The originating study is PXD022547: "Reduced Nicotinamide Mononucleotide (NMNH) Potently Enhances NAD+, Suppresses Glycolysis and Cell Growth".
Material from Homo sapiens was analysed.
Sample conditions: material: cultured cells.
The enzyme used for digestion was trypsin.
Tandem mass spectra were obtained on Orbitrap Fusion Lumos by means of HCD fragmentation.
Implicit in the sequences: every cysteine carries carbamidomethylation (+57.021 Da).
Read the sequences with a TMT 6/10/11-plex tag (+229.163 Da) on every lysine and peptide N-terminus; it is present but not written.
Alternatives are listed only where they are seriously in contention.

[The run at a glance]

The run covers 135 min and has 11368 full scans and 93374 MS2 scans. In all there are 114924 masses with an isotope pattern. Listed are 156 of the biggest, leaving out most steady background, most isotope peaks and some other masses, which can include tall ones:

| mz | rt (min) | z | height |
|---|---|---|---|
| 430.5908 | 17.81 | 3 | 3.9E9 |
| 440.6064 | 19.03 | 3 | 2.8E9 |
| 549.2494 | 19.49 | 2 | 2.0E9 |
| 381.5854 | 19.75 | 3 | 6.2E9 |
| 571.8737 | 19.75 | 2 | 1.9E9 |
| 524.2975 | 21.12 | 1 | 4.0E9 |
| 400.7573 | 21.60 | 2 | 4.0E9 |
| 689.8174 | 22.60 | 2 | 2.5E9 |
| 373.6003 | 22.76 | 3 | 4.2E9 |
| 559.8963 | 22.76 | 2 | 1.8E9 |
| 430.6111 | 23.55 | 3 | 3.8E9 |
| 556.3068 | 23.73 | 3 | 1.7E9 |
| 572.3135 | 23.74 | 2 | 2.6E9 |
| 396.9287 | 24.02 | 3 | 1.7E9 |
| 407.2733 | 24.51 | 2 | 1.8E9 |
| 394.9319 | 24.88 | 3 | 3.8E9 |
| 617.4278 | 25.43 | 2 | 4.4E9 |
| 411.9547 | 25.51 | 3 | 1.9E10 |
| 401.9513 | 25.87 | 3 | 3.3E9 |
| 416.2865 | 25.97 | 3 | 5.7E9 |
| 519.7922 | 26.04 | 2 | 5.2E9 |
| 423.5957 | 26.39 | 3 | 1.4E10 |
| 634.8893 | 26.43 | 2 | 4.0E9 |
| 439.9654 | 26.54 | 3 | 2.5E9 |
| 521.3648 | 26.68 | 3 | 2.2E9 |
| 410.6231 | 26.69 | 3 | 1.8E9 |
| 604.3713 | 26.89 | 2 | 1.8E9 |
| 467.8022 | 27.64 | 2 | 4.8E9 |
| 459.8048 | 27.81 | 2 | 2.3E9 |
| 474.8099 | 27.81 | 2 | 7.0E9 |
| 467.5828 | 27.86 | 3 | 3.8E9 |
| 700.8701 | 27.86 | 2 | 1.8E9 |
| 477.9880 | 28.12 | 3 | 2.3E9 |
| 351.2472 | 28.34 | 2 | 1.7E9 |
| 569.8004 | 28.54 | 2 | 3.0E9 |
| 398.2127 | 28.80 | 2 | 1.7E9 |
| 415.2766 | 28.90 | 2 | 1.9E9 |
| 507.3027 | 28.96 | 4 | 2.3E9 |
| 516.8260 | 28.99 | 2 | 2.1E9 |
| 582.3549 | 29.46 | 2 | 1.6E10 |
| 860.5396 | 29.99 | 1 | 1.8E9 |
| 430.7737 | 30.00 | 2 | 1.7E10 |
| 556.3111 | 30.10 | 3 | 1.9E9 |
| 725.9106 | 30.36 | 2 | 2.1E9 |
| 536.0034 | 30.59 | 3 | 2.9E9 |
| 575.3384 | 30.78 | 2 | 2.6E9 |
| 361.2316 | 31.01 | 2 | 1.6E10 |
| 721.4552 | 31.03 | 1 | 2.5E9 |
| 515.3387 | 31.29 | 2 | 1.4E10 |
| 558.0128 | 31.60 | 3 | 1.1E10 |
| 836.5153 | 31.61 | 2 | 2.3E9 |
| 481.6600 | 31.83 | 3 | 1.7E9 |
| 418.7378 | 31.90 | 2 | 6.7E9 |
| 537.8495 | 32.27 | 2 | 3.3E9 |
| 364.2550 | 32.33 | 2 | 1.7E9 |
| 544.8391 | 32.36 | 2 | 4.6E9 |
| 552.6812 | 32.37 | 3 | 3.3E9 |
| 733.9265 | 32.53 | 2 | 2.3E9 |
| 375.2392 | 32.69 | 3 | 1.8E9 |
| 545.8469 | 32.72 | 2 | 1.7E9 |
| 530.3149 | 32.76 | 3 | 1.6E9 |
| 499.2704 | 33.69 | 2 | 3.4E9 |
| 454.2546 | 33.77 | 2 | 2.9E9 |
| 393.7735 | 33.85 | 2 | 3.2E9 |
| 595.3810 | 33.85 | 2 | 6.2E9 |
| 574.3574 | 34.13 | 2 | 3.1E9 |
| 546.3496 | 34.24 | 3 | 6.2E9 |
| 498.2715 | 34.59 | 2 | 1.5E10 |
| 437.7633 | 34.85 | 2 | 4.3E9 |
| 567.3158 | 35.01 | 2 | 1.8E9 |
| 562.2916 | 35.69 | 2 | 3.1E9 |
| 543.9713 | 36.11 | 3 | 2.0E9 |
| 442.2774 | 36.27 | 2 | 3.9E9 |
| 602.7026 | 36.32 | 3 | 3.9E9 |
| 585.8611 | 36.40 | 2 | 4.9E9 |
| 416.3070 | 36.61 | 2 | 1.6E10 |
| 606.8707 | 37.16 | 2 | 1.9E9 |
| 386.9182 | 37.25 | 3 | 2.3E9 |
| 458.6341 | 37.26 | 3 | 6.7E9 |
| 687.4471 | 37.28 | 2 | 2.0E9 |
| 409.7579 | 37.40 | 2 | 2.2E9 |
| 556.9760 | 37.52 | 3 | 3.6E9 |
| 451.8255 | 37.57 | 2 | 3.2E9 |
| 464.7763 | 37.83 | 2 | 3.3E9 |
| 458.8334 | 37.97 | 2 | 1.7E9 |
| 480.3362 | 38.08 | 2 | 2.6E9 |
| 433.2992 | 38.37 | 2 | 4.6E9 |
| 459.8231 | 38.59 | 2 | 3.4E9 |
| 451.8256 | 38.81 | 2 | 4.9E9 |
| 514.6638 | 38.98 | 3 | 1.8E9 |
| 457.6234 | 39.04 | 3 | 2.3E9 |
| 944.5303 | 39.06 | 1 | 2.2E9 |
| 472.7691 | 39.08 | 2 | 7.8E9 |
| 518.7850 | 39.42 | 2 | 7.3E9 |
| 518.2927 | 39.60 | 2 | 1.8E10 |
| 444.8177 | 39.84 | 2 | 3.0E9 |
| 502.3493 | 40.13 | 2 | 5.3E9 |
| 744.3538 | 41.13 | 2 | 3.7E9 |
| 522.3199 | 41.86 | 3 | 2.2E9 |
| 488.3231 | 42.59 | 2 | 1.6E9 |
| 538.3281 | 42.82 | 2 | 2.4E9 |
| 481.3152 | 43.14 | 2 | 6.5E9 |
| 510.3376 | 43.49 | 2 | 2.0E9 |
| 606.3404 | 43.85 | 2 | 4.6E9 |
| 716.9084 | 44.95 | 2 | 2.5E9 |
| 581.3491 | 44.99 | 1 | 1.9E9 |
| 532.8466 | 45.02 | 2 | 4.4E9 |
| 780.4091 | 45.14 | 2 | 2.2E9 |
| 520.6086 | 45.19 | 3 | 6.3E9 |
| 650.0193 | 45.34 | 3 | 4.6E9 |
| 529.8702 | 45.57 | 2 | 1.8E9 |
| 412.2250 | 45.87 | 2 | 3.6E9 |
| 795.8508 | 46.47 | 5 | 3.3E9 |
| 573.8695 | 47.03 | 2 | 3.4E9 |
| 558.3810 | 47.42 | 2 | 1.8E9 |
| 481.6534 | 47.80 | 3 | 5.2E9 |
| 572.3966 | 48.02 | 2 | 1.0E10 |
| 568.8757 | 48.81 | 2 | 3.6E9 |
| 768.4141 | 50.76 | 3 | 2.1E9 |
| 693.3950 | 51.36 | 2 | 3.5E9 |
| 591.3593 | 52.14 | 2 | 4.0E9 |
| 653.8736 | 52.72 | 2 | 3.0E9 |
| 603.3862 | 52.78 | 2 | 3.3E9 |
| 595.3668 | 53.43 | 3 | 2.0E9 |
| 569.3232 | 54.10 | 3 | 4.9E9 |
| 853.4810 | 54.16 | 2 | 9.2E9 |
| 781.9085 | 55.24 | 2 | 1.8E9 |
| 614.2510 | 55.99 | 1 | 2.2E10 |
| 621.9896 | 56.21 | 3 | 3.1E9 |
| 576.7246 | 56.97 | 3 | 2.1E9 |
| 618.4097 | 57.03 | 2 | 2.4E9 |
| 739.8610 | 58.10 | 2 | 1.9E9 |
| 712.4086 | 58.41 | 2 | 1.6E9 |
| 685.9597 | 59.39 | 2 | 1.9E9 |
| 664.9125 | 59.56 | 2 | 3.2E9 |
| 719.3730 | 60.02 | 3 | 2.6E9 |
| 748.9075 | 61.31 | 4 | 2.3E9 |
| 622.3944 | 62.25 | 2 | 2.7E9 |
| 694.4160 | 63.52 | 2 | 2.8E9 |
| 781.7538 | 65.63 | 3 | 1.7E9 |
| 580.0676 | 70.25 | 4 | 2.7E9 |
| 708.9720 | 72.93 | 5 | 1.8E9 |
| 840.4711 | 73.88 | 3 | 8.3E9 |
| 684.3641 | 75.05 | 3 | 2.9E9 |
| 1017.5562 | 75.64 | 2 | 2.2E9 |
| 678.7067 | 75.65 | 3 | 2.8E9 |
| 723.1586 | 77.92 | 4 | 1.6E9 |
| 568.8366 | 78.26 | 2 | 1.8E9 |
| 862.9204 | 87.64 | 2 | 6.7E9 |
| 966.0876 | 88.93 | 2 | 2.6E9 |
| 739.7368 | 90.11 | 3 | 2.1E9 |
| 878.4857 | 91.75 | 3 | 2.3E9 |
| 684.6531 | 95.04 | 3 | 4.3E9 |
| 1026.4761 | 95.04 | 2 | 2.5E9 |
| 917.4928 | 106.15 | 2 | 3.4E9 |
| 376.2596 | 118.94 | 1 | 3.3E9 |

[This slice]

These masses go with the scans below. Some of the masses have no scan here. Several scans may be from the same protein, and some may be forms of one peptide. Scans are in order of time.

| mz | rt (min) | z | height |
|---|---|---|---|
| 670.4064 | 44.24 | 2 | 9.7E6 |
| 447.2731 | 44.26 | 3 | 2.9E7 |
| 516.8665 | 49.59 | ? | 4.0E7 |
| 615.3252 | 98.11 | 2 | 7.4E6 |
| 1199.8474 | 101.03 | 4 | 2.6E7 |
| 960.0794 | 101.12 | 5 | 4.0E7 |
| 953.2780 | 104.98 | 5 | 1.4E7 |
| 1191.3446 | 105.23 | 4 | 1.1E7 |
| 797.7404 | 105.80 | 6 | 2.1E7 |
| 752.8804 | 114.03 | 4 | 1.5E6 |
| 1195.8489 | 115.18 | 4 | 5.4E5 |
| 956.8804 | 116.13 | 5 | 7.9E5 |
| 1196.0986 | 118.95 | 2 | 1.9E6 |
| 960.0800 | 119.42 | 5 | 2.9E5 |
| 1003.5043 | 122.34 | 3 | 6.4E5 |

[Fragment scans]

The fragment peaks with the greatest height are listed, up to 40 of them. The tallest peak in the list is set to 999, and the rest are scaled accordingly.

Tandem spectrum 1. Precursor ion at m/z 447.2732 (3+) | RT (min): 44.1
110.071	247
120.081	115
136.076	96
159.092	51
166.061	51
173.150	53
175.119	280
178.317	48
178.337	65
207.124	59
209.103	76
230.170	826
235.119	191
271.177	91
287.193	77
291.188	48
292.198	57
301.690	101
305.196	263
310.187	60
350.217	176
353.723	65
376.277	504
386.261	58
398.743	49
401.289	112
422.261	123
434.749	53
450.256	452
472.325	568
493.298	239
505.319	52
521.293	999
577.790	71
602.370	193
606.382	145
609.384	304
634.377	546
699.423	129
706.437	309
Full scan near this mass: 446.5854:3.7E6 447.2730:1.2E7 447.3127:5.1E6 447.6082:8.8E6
Likeliest peptide: GYALPHAILR
P(correct): 0.99
Source protein: Actin, cytoplasmic 2 (ACTG1, P63261) (or a close relative)
Assignments:
ion	m/z
H immonium	110.071
Y immonium	136.076
y1	175.119
int PH-CO	207.124
int HA	209.103
intact tag	230.170
int PH	235.119
y2-NH3	271.177
b1	287.193
y5^2	305.196
y6^2	353.723
y3	401.289
a2	422.261
b6^2	434.749
b2	450.256
y4	472.325
a3	493.298
b3	521.293
a4	606.382
y5	609.384
b4	634.377
y6	706.437

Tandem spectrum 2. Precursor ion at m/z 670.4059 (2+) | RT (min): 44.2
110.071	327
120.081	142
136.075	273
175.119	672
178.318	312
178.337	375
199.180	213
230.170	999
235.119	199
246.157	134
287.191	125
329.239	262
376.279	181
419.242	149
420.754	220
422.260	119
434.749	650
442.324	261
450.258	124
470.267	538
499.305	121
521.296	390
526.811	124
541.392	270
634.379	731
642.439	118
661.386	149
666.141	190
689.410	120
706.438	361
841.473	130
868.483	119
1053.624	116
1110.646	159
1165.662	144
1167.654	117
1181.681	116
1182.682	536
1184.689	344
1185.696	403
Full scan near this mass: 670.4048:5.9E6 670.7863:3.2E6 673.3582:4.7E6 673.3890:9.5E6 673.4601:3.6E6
Same neutral mass as scan 1, in a different charge state and at about the same time. The peaks in common include that scan's b1, b2, b3, b4, b6^2, y1 and y6.
Likeliest peptide: GYALPHAILR
P(correct): 0.99
Source protein: Actin, cytoplasmic 2 (ACTG1, P63261) (or a close relative)
Assignments:
ion	m/z
H immonium	110.071
Y immonium	136.075
y1	175.119
intact tag	230.170
int PH	235.119
b1	287.191
int ALPH	419.242
a2	422.260
b6^2	434.749
b2	450.258
b7^2	470.267
b3	521.296
b8^2	526.811
b4	634.379
y6-NH3	689.410
y6	706.438
b6	868.483
y9	1053.624

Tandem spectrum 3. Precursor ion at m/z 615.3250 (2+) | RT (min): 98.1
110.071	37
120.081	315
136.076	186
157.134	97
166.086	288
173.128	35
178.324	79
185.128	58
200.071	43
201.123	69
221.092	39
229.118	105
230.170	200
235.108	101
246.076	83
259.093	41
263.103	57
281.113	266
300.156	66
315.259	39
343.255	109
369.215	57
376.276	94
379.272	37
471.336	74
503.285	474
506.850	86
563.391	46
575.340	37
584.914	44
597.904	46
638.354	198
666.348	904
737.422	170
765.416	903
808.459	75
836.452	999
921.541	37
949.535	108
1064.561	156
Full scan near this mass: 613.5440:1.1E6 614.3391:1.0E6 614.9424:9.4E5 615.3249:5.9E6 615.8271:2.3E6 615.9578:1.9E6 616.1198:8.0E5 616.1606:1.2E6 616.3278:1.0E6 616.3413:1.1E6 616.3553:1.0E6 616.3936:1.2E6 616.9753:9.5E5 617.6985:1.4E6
Likeliest peptide: LCYVALDF
P(correct): 0.99
Source protein: Actin, cytoplasmic 2 (ACTG1, P63261) (or a close relative)
Assignments:
ion	m/z
F immonium	120.081
Y immonium	136.076
int AL-CO	157.134
y1	166.086
int AL	185.128
int LD-CO	201.123
int LD	229.118
intact tag	230.170
y2-H2O	263.103
y2	281.113
int ALD	300.156
a1	315.259
b1	343.255
b2	503.285
a3	638.354
b3	666.348
a4	737.422
b4	765.416
a5	808.459
b5	836.452
a6	921.541
b6	949.535
b7	1064.561

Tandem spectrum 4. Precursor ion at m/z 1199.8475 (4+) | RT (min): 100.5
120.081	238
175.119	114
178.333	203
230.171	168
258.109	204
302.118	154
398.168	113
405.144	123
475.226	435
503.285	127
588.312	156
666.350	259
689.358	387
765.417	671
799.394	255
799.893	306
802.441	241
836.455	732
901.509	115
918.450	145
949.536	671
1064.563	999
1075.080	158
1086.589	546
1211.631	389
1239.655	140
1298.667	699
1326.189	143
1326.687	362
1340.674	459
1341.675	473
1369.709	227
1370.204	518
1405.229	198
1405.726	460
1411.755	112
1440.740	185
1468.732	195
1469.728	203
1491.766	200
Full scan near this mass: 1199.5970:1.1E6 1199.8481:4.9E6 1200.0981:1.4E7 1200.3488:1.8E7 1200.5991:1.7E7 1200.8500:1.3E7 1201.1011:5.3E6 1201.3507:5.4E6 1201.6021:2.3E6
Against scan 3, the neutral mass is about 3566.73 Da heavier. Recurring here: scan 3's b2, b3, b4, b5, b6 and b7.
Likeliest peptide: LCYVALDFEQEM[Oxidation]ATAASSSSLEKSYELPDGQVITIGNER
P(correct): 0.99
Source protein: Actin, cytoplasmic 2 (ACTG1, P63261) (or a close relative)
Assignments:
ion	m/z
F immonium	120.081
y1	175.119
intact tag	230.171
int EQ	258.109
int PDGQ	398.168
int QEM[Oxidation]	405.144
y4	475.226
b2	503.285
y5	588.312
b3	666.350
y6	689.358
b4	765.417
y7	802.441
b5	836.455
y8	901.509
b6	949.536
b7	1064.563
y10	1086.589
b8	1211.631
y12	1298.667
y22^2	1326.189
y22^2 iso1	1326.687
b9	1340.674
b9 iso1	1341.675
y23^2	1369.709
y23^2 iso1	1370.204
y24^2	1405.229
y24^2 iso1	1405.726
y13	1411.755
y25^2	1440.740
b10	1468.732
b10 iso1	1469.728

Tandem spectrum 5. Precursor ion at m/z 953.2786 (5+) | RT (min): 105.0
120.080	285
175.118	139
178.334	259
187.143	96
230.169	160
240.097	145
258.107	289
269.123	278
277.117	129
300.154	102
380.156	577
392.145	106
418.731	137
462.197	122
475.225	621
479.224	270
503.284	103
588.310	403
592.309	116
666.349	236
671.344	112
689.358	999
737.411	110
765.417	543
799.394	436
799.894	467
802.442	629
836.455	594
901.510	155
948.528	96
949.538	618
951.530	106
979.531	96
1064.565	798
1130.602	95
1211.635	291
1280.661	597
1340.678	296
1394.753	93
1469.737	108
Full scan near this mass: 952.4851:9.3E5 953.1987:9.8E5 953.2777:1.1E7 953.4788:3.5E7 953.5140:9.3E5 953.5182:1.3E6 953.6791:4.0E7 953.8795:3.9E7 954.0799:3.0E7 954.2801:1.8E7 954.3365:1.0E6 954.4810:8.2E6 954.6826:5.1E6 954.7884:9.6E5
Likeliest peptide: LCYVALDFEQEMATAASSSSLEKSYELPD[Dehydrated]GQVITIGNER
P(correct): 0.35
Next best: something else - 0.65
Source protein: Actin, cytoplasmic 2 (ACTG1, P63261) (or a close relative), if the peptide is right
Assignments:
ion	m/z
F immonium	120.080
y1	175.118
intact tag	230.169
int EQ-H2O	240.097
int EQ	258.107
int FE	277.117
int ALD	300.154
int PD[Dehydrated]GQ	380.156
int DFE	392.145
y4	475.225
int PD[Dehydrated]GQV	479.224
b2	503.284
y5	588.310
y11^2	592.309
b3	666.349
y6-H2O	671.344
y6	689.358
b4	765.417
y7	802.442
b5	836.455
y8	901.510
b6	949.538
b7	1064.565
b8	1211.635
y12	1280.661
b9	1340.678

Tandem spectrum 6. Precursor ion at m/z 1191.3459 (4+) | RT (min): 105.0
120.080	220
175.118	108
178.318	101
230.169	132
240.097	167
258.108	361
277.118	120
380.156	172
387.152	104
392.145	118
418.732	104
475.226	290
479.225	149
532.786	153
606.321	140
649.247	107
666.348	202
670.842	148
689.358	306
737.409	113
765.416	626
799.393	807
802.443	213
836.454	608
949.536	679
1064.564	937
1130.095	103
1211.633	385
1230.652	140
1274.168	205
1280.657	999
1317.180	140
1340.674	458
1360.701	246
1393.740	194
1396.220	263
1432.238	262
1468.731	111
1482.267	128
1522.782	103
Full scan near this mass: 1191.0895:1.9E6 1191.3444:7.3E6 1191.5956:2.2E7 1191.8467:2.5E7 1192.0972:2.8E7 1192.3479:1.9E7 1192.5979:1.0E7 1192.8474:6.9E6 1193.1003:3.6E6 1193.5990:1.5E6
Relative to scan 4, this peptide measures about 34.01 Da lighter. The peaks in common include that scan's b7, b8, b9, b10, y1, y4, y6 and y7.
Likeliest peptide: LCYVALDFEQEMATAASSSSLEKSYELPD[Dehydrated]GQVITIGNER
P(correct): 0.85
Next best: something else - 0.15
Source protein: Actin, cytoplasmic 2 (ACTG1, P63261) (or a close relative)
Assignments:
ion	m/z
F immonium	120.080
y1	175.118
intact tag	230.169
int EQ-H2O	240.097
int EQ	258.108
int FE	277.118
int PD[Dehydrated]GQ	380.156
int EQE	387.152
int DFE	392.145
y4	475.226
int PD[Dehydrated]GQV	479.225
b3	666.348
y6	689.358
b4	765.416
y7	802.443
b5	836.454
b6	949.536
b7	1064.564
y18^2	1130.095
b8	1211.633
y12	1280.657
y22^2	1317.180
b9	1340.674
y23^2	1360.701
y13	1393.740
y24^2	1396.220
b10	1468.731
y26^2	1482.267
y14	1522.782

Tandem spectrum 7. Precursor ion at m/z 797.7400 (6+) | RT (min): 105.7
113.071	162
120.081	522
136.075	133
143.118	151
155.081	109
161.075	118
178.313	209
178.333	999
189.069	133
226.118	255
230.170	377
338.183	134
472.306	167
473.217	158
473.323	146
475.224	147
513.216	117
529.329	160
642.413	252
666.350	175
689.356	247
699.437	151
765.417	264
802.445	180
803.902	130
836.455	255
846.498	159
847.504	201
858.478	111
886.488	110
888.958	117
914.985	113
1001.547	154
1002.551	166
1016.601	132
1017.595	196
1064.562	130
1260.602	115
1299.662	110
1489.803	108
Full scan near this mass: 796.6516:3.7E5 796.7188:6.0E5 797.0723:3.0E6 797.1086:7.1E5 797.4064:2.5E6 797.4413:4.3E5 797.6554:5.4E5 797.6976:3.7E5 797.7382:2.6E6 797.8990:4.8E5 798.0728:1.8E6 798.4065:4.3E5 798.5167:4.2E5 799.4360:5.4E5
Likeliest peptide: LCYVALDFEQEMATAASSSSLEKSYELPDGQVITIGNER at M+1
P(correct): 0.45
Next best: LCYVALDFEQEMATAASSSSLEKSYELPDGQ[Deamidated]VITIGNER - 0.10; something else - 0.45
Either deamidation, or the instrument picked a heavier isotope.
Source protein: Actin, cytoplasmic 2 (ACTG1, P63261) (or a close relative), if the peptide is right
Assignments for the first candidate:
ion	m/z
F immonium	120.081
Y immonium	136.075
intact tag	230.170
y4	475.224
b3	666.350
y6	689.356
b4	765.417
y7	802.445
b5	836.455
b7	1064.562

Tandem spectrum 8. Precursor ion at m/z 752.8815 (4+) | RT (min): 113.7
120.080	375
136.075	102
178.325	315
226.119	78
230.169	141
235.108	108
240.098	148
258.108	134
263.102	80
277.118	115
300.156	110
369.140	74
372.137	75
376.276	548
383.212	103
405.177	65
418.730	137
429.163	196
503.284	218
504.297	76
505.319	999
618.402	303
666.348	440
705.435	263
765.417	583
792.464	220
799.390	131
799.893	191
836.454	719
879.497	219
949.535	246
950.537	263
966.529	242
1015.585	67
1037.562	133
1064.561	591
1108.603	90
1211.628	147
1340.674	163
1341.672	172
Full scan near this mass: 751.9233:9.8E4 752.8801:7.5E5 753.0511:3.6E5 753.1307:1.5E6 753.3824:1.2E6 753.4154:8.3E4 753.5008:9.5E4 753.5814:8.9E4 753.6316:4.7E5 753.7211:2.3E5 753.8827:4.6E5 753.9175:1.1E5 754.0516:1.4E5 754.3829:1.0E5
Compared with scan 3, this peptide measures about 1778.86 Da heavier. Recurring here: scan 3's b2, b3, b4, b5, b6 and b7.
Likeliest peptide: LCYVALDFEQEMATAASSSSLEK
P(correct): 0.99
Source protein: Actin, cytoplasmic 2 (ACTG1, P63261) (or a close relative)
Assignments:
ion	m/z
F immonium	120.080
Y immonium	136.075
intact tag	230.169
int DF-CO	235.108
int EQ-H2O	240.098
int EQ	258.108
int DF	263.102
int FE	277.118
int ALD	300.156
y1	376.276
int FEQ	405.177
b2	503.284
y2	505.319
y3	618.402
b3	666.348
y4	705.435
b4	765.417
y5	792.464
b5	836.454
y6	879.497
b6	949.535
b6 iso1	950.537
y7	966.529
y8	1037.562
b7	1064.561
y9	1108.603
b8	1211.628
b9	1340.674
b9 iso1	1341.672

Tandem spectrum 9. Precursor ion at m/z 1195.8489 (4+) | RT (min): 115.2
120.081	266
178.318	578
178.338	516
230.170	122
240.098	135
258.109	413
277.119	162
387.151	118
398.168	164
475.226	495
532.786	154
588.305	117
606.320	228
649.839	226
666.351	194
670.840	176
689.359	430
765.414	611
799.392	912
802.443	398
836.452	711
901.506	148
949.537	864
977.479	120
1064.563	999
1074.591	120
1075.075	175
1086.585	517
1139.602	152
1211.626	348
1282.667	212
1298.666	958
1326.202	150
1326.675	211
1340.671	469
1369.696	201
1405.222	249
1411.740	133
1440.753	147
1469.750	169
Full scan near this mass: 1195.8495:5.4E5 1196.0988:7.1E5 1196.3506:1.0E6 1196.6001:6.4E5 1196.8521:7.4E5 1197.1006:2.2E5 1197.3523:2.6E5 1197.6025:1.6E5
Against scan 4, the neutral mass is about 15.99 Da lighter. Recurring here: scan 4's y8, y10, y12, y13, y22^2, y23^2, y24^2 and y25^2.
Likeliest peptide: LCYVALDFEQEMATAASSSSLEKSYELPDGQVITIGNER
P(correct): 0.99
Source protein: Actin, cytoplasmic 2 (ACTG1, P63261) (or a close relative)
Assignments:
ion	m/z
F immonium	120.081
intact tag	230.170
int EQ-H2O	240.098
int EQ	258.109
int FE	277.119
int EQE	387.151
int PDGQ	398.168
y4	475.226
y5	588.305
y12^2	649.839
b3	666.351
y6	689.359
b4	765.414
y7	802.443
b5	836.452
y8	901.506
b6	949.537
b7	1064.563
y17^2	1074.591
y10	1086.585
b8	1211.626
y21^2	1282.667
y12	1298.666
y22^2	1326.202
b9	1340.671
y23^2	1369.696
y24^2	1405.222
y13	1411.740
y25^2	1440.753

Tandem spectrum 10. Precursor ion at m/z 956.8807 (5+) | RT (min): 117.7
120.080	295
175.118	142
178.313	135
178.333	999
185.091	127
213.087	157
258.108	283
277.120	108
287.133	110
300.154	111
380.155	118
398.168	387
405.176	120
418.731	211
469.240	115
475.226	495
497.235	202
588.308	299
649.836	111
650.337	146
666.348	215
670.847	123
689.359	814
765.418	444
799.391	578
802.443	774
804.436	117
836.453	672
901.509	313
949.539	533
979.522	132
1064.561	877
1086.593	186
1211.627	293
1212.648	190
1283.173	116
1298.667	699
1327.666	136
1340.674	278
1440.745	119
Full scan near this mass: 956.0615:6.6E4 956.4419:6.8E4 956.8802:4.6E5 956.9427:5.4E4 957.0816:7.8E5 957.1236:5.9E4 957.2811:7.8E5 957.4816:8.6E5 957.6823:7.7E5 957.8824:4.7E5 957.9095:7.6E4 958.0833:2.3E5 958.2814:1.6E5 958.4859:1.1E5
The same neutral mass as scan 9, in a different charge state, but 2 min later. Recurring here: scan 9's y5, y6, y7, y8, y10, y12, y12^2 and y25^2.
Likeliest peptide: LCYVALDFEQEMATAASSSSLEKSYELPDGQVITIGNER
P(correct): 0.90
Source protein: Actin, cytoplasmic 2 (ACTG1, P63261) (or a close relative)
Assignments:
ion	m/z
F immonium	120.080
y1	175.118
int PD-CO	185.091
int PD	213.087
int EQ	258.108
int FE	277.120
y2-NH3	287.133
int ALD	300.154
int PDGQ	398.168
int FEQ	405.176
y4	475.226
int PDGQV	497.235
y5	588.308
y12^2	649.836
y12^2 iso1	650.337
b3	666.348
y6	689.359
b4	765.418
y7	802.443
b5	836.453
y8	901.509
b6	949.539
b7	1064.561
y10	1086.593
b8	1211.627
y12	1298.667
b9	1340.674
y25^2	1440.745

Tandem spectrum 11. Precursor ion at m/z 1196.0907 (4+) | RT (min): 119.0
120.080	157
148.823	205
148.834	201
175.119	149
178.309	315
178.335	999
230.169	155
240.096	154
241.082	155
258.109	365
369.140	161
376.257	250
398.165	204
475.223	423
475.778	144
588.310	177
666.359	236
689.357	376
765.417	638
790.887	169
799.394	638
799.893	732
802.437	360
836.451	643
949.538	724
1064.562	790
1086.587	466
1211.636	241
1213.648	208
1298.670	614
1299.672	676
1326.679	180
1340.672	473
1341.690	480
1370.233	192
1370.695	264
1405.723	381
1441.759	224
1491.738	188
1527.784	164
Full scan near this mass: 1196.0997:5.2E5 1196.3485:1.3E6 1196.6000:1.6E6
Likeliest peptide: not identified

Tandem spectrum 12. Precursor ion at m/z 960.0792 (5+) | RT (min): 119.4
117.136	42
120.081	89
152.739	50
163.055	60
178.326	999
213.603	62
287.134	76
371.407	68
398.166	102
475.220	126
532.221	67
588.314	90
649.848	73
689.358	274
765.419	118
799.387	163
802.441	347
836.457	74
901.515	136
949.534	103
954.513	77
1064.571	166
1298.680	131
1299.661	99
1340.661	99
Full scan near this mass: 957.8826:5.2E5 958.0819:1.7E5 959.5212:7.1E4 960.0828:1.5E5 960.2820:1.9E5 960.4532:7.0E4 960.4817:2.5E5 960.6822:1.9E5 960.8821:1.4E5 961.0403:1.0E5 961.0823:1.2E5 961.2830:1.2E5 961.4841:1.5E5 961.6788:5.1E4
The same neutral mass as scan 4, in a different charge state, but 19 min later. The peaks in common include that scan's b7, b9, y4, y5, y6, y7, y8 and y12.
Likeliest peptide: LCYVALDFEQEM[Oxidation]ATAASSSSLEKSYELPDGQVITIGNER
P(correct): 0.90
Source protein: Actin, cytoplasmic 2 (ACTG1, P63261) (or a close relative)
Assignments:
ion	m/z
F immonium	120.081
y2-NH3	287.134
int PDGQ	398.166
y4	475.220
y5	588.314
y12^2	649.848
y6	689.358
b4	765.419
y7	802.441
b5	836.457
y8	901.515
b6	949.534
b7	1064.571
y12	1298.680
b9	1340.661

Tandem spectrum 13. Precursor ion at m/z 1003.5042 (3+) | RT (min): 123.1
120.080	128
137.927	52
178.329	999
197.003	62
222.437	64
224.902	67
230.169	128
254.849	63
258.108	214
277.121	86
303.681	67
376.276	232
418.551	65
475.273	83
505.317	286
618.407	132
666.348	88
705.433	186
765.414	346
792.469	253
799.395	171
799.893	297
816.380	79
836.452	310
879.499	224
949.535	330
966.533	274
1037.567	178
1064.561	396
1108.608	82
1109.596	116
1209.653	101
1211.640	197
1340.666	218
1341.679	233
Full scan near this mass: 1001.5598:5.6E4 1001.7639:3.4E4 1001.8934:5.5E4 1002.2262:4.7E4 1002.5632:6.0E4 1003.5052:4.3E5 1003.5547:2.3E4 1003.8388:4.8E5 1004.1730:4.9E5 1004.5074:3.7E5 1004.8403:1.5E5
The same neutral mass as scan 8, in a different charge state, but 9 min later. The peaks in common include scan 8's y2, y3, y4, y5, y6, y7, y8 and y9.
Likeliest peptide: LCYVALDFEQEMATAASSSSLEK
P(correct): 0.99
Source protein: Actin, cytoplasmic 2 (ACTG1, P63261) (or a close relative)
Assignments:
ion	m/z
F immonium	120.080
intact tag	230.169
int EQ	258.108
int FE	277.121
y1	376.276
y2	505.317
y3	618.407
b3	666.348
y4	705.433
b4	765.414
y5	792.469
b5	836.452
y6	879.499
b6	949.535
y7	966.533
y8	1037.567
b7	1064.561
y9	1108.608
y10	1209.653
b8	1211.640
b9	1340.666
b9 iso1	1341.679

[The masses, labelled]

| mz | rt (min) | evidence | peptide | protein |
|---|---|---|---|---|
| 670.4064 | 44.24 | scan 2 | GYALPHAILR | ACTG1 (or a close relative) |
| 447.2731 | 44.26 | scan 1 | GYALPHAILR | ACTG1 (or a close relative) |
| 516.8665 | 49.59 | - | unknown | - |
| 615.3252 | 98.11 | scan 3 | LCYVALDF | ACTG1 (or a close relative) |
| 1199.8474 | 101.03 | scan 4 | LCYVALDFEQEM[Oxidation]ATAASSSSLEKSYELPDGQVITIGNER | ACTG1 (or a close relative) |
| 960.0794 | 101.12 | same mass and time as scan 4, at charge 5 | LCYVALDFEQEM[Oxidation]ATAASSSSLEKSYELPDGQVITIGNER | ACTG1 (or a close relative) |
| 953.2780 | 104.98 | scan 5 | LCYVALDFEQEMATAASSSSLEKSYELPD[Dehydrated]GQVITIGNER (only a guess) | ACTG1 (or a close relative), if the peptide is right |
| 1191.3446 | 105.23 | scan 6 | LCYVALDFEQEMATAASSSSLEKSYELPD[Dehydrated]GQVITIGNER | ACTG1 (or a close relative) |
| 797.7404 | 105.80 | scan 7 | LCYVALDFEQEMATAASSSSLEKSYELPDGQVITIGNER at M+1 (only a guess) | ACTG1 (or a close relative), if the peptide is right |
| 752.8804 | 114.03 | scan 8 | LCYVALDFEQEMATAASSSSLEK | ACTG1 (or a close relative) |
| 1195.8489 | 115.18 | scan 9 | LCYVALDFEQEMATAASSSSLEKSYELPDGQVITIGNER | ACTG1 (or a close relative) |
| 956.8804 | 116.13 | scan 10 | LCYVALDFEQEMATAASSSSLEKSYELPDGQVITIGNER | ACTG1 (or a close relative) |
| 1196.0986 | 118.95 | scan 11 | unknown | - |
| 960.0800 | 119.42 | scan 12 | LCYVALDFEQEM[Oxidation]ATAASSSSLEKSYELPDGQVITIGNER | ACTG1 (or a close relative) |
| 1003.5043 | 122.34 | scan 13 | LCYVALDFEQEMATAASSSSLEK | ACTG1 (or a close relative) |

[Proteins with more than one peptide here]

- Scans 1, 2, 3, 4, 6, 8, 9, 10, 12 and 13: 4 peptides of Actin, cytoplasmic 2 (ACTG1, P63261). These scans cover residues 168-177 and 216-254 of its 375 residues. Each could also come from a close relative. Scans 5 and 7 may belong here too.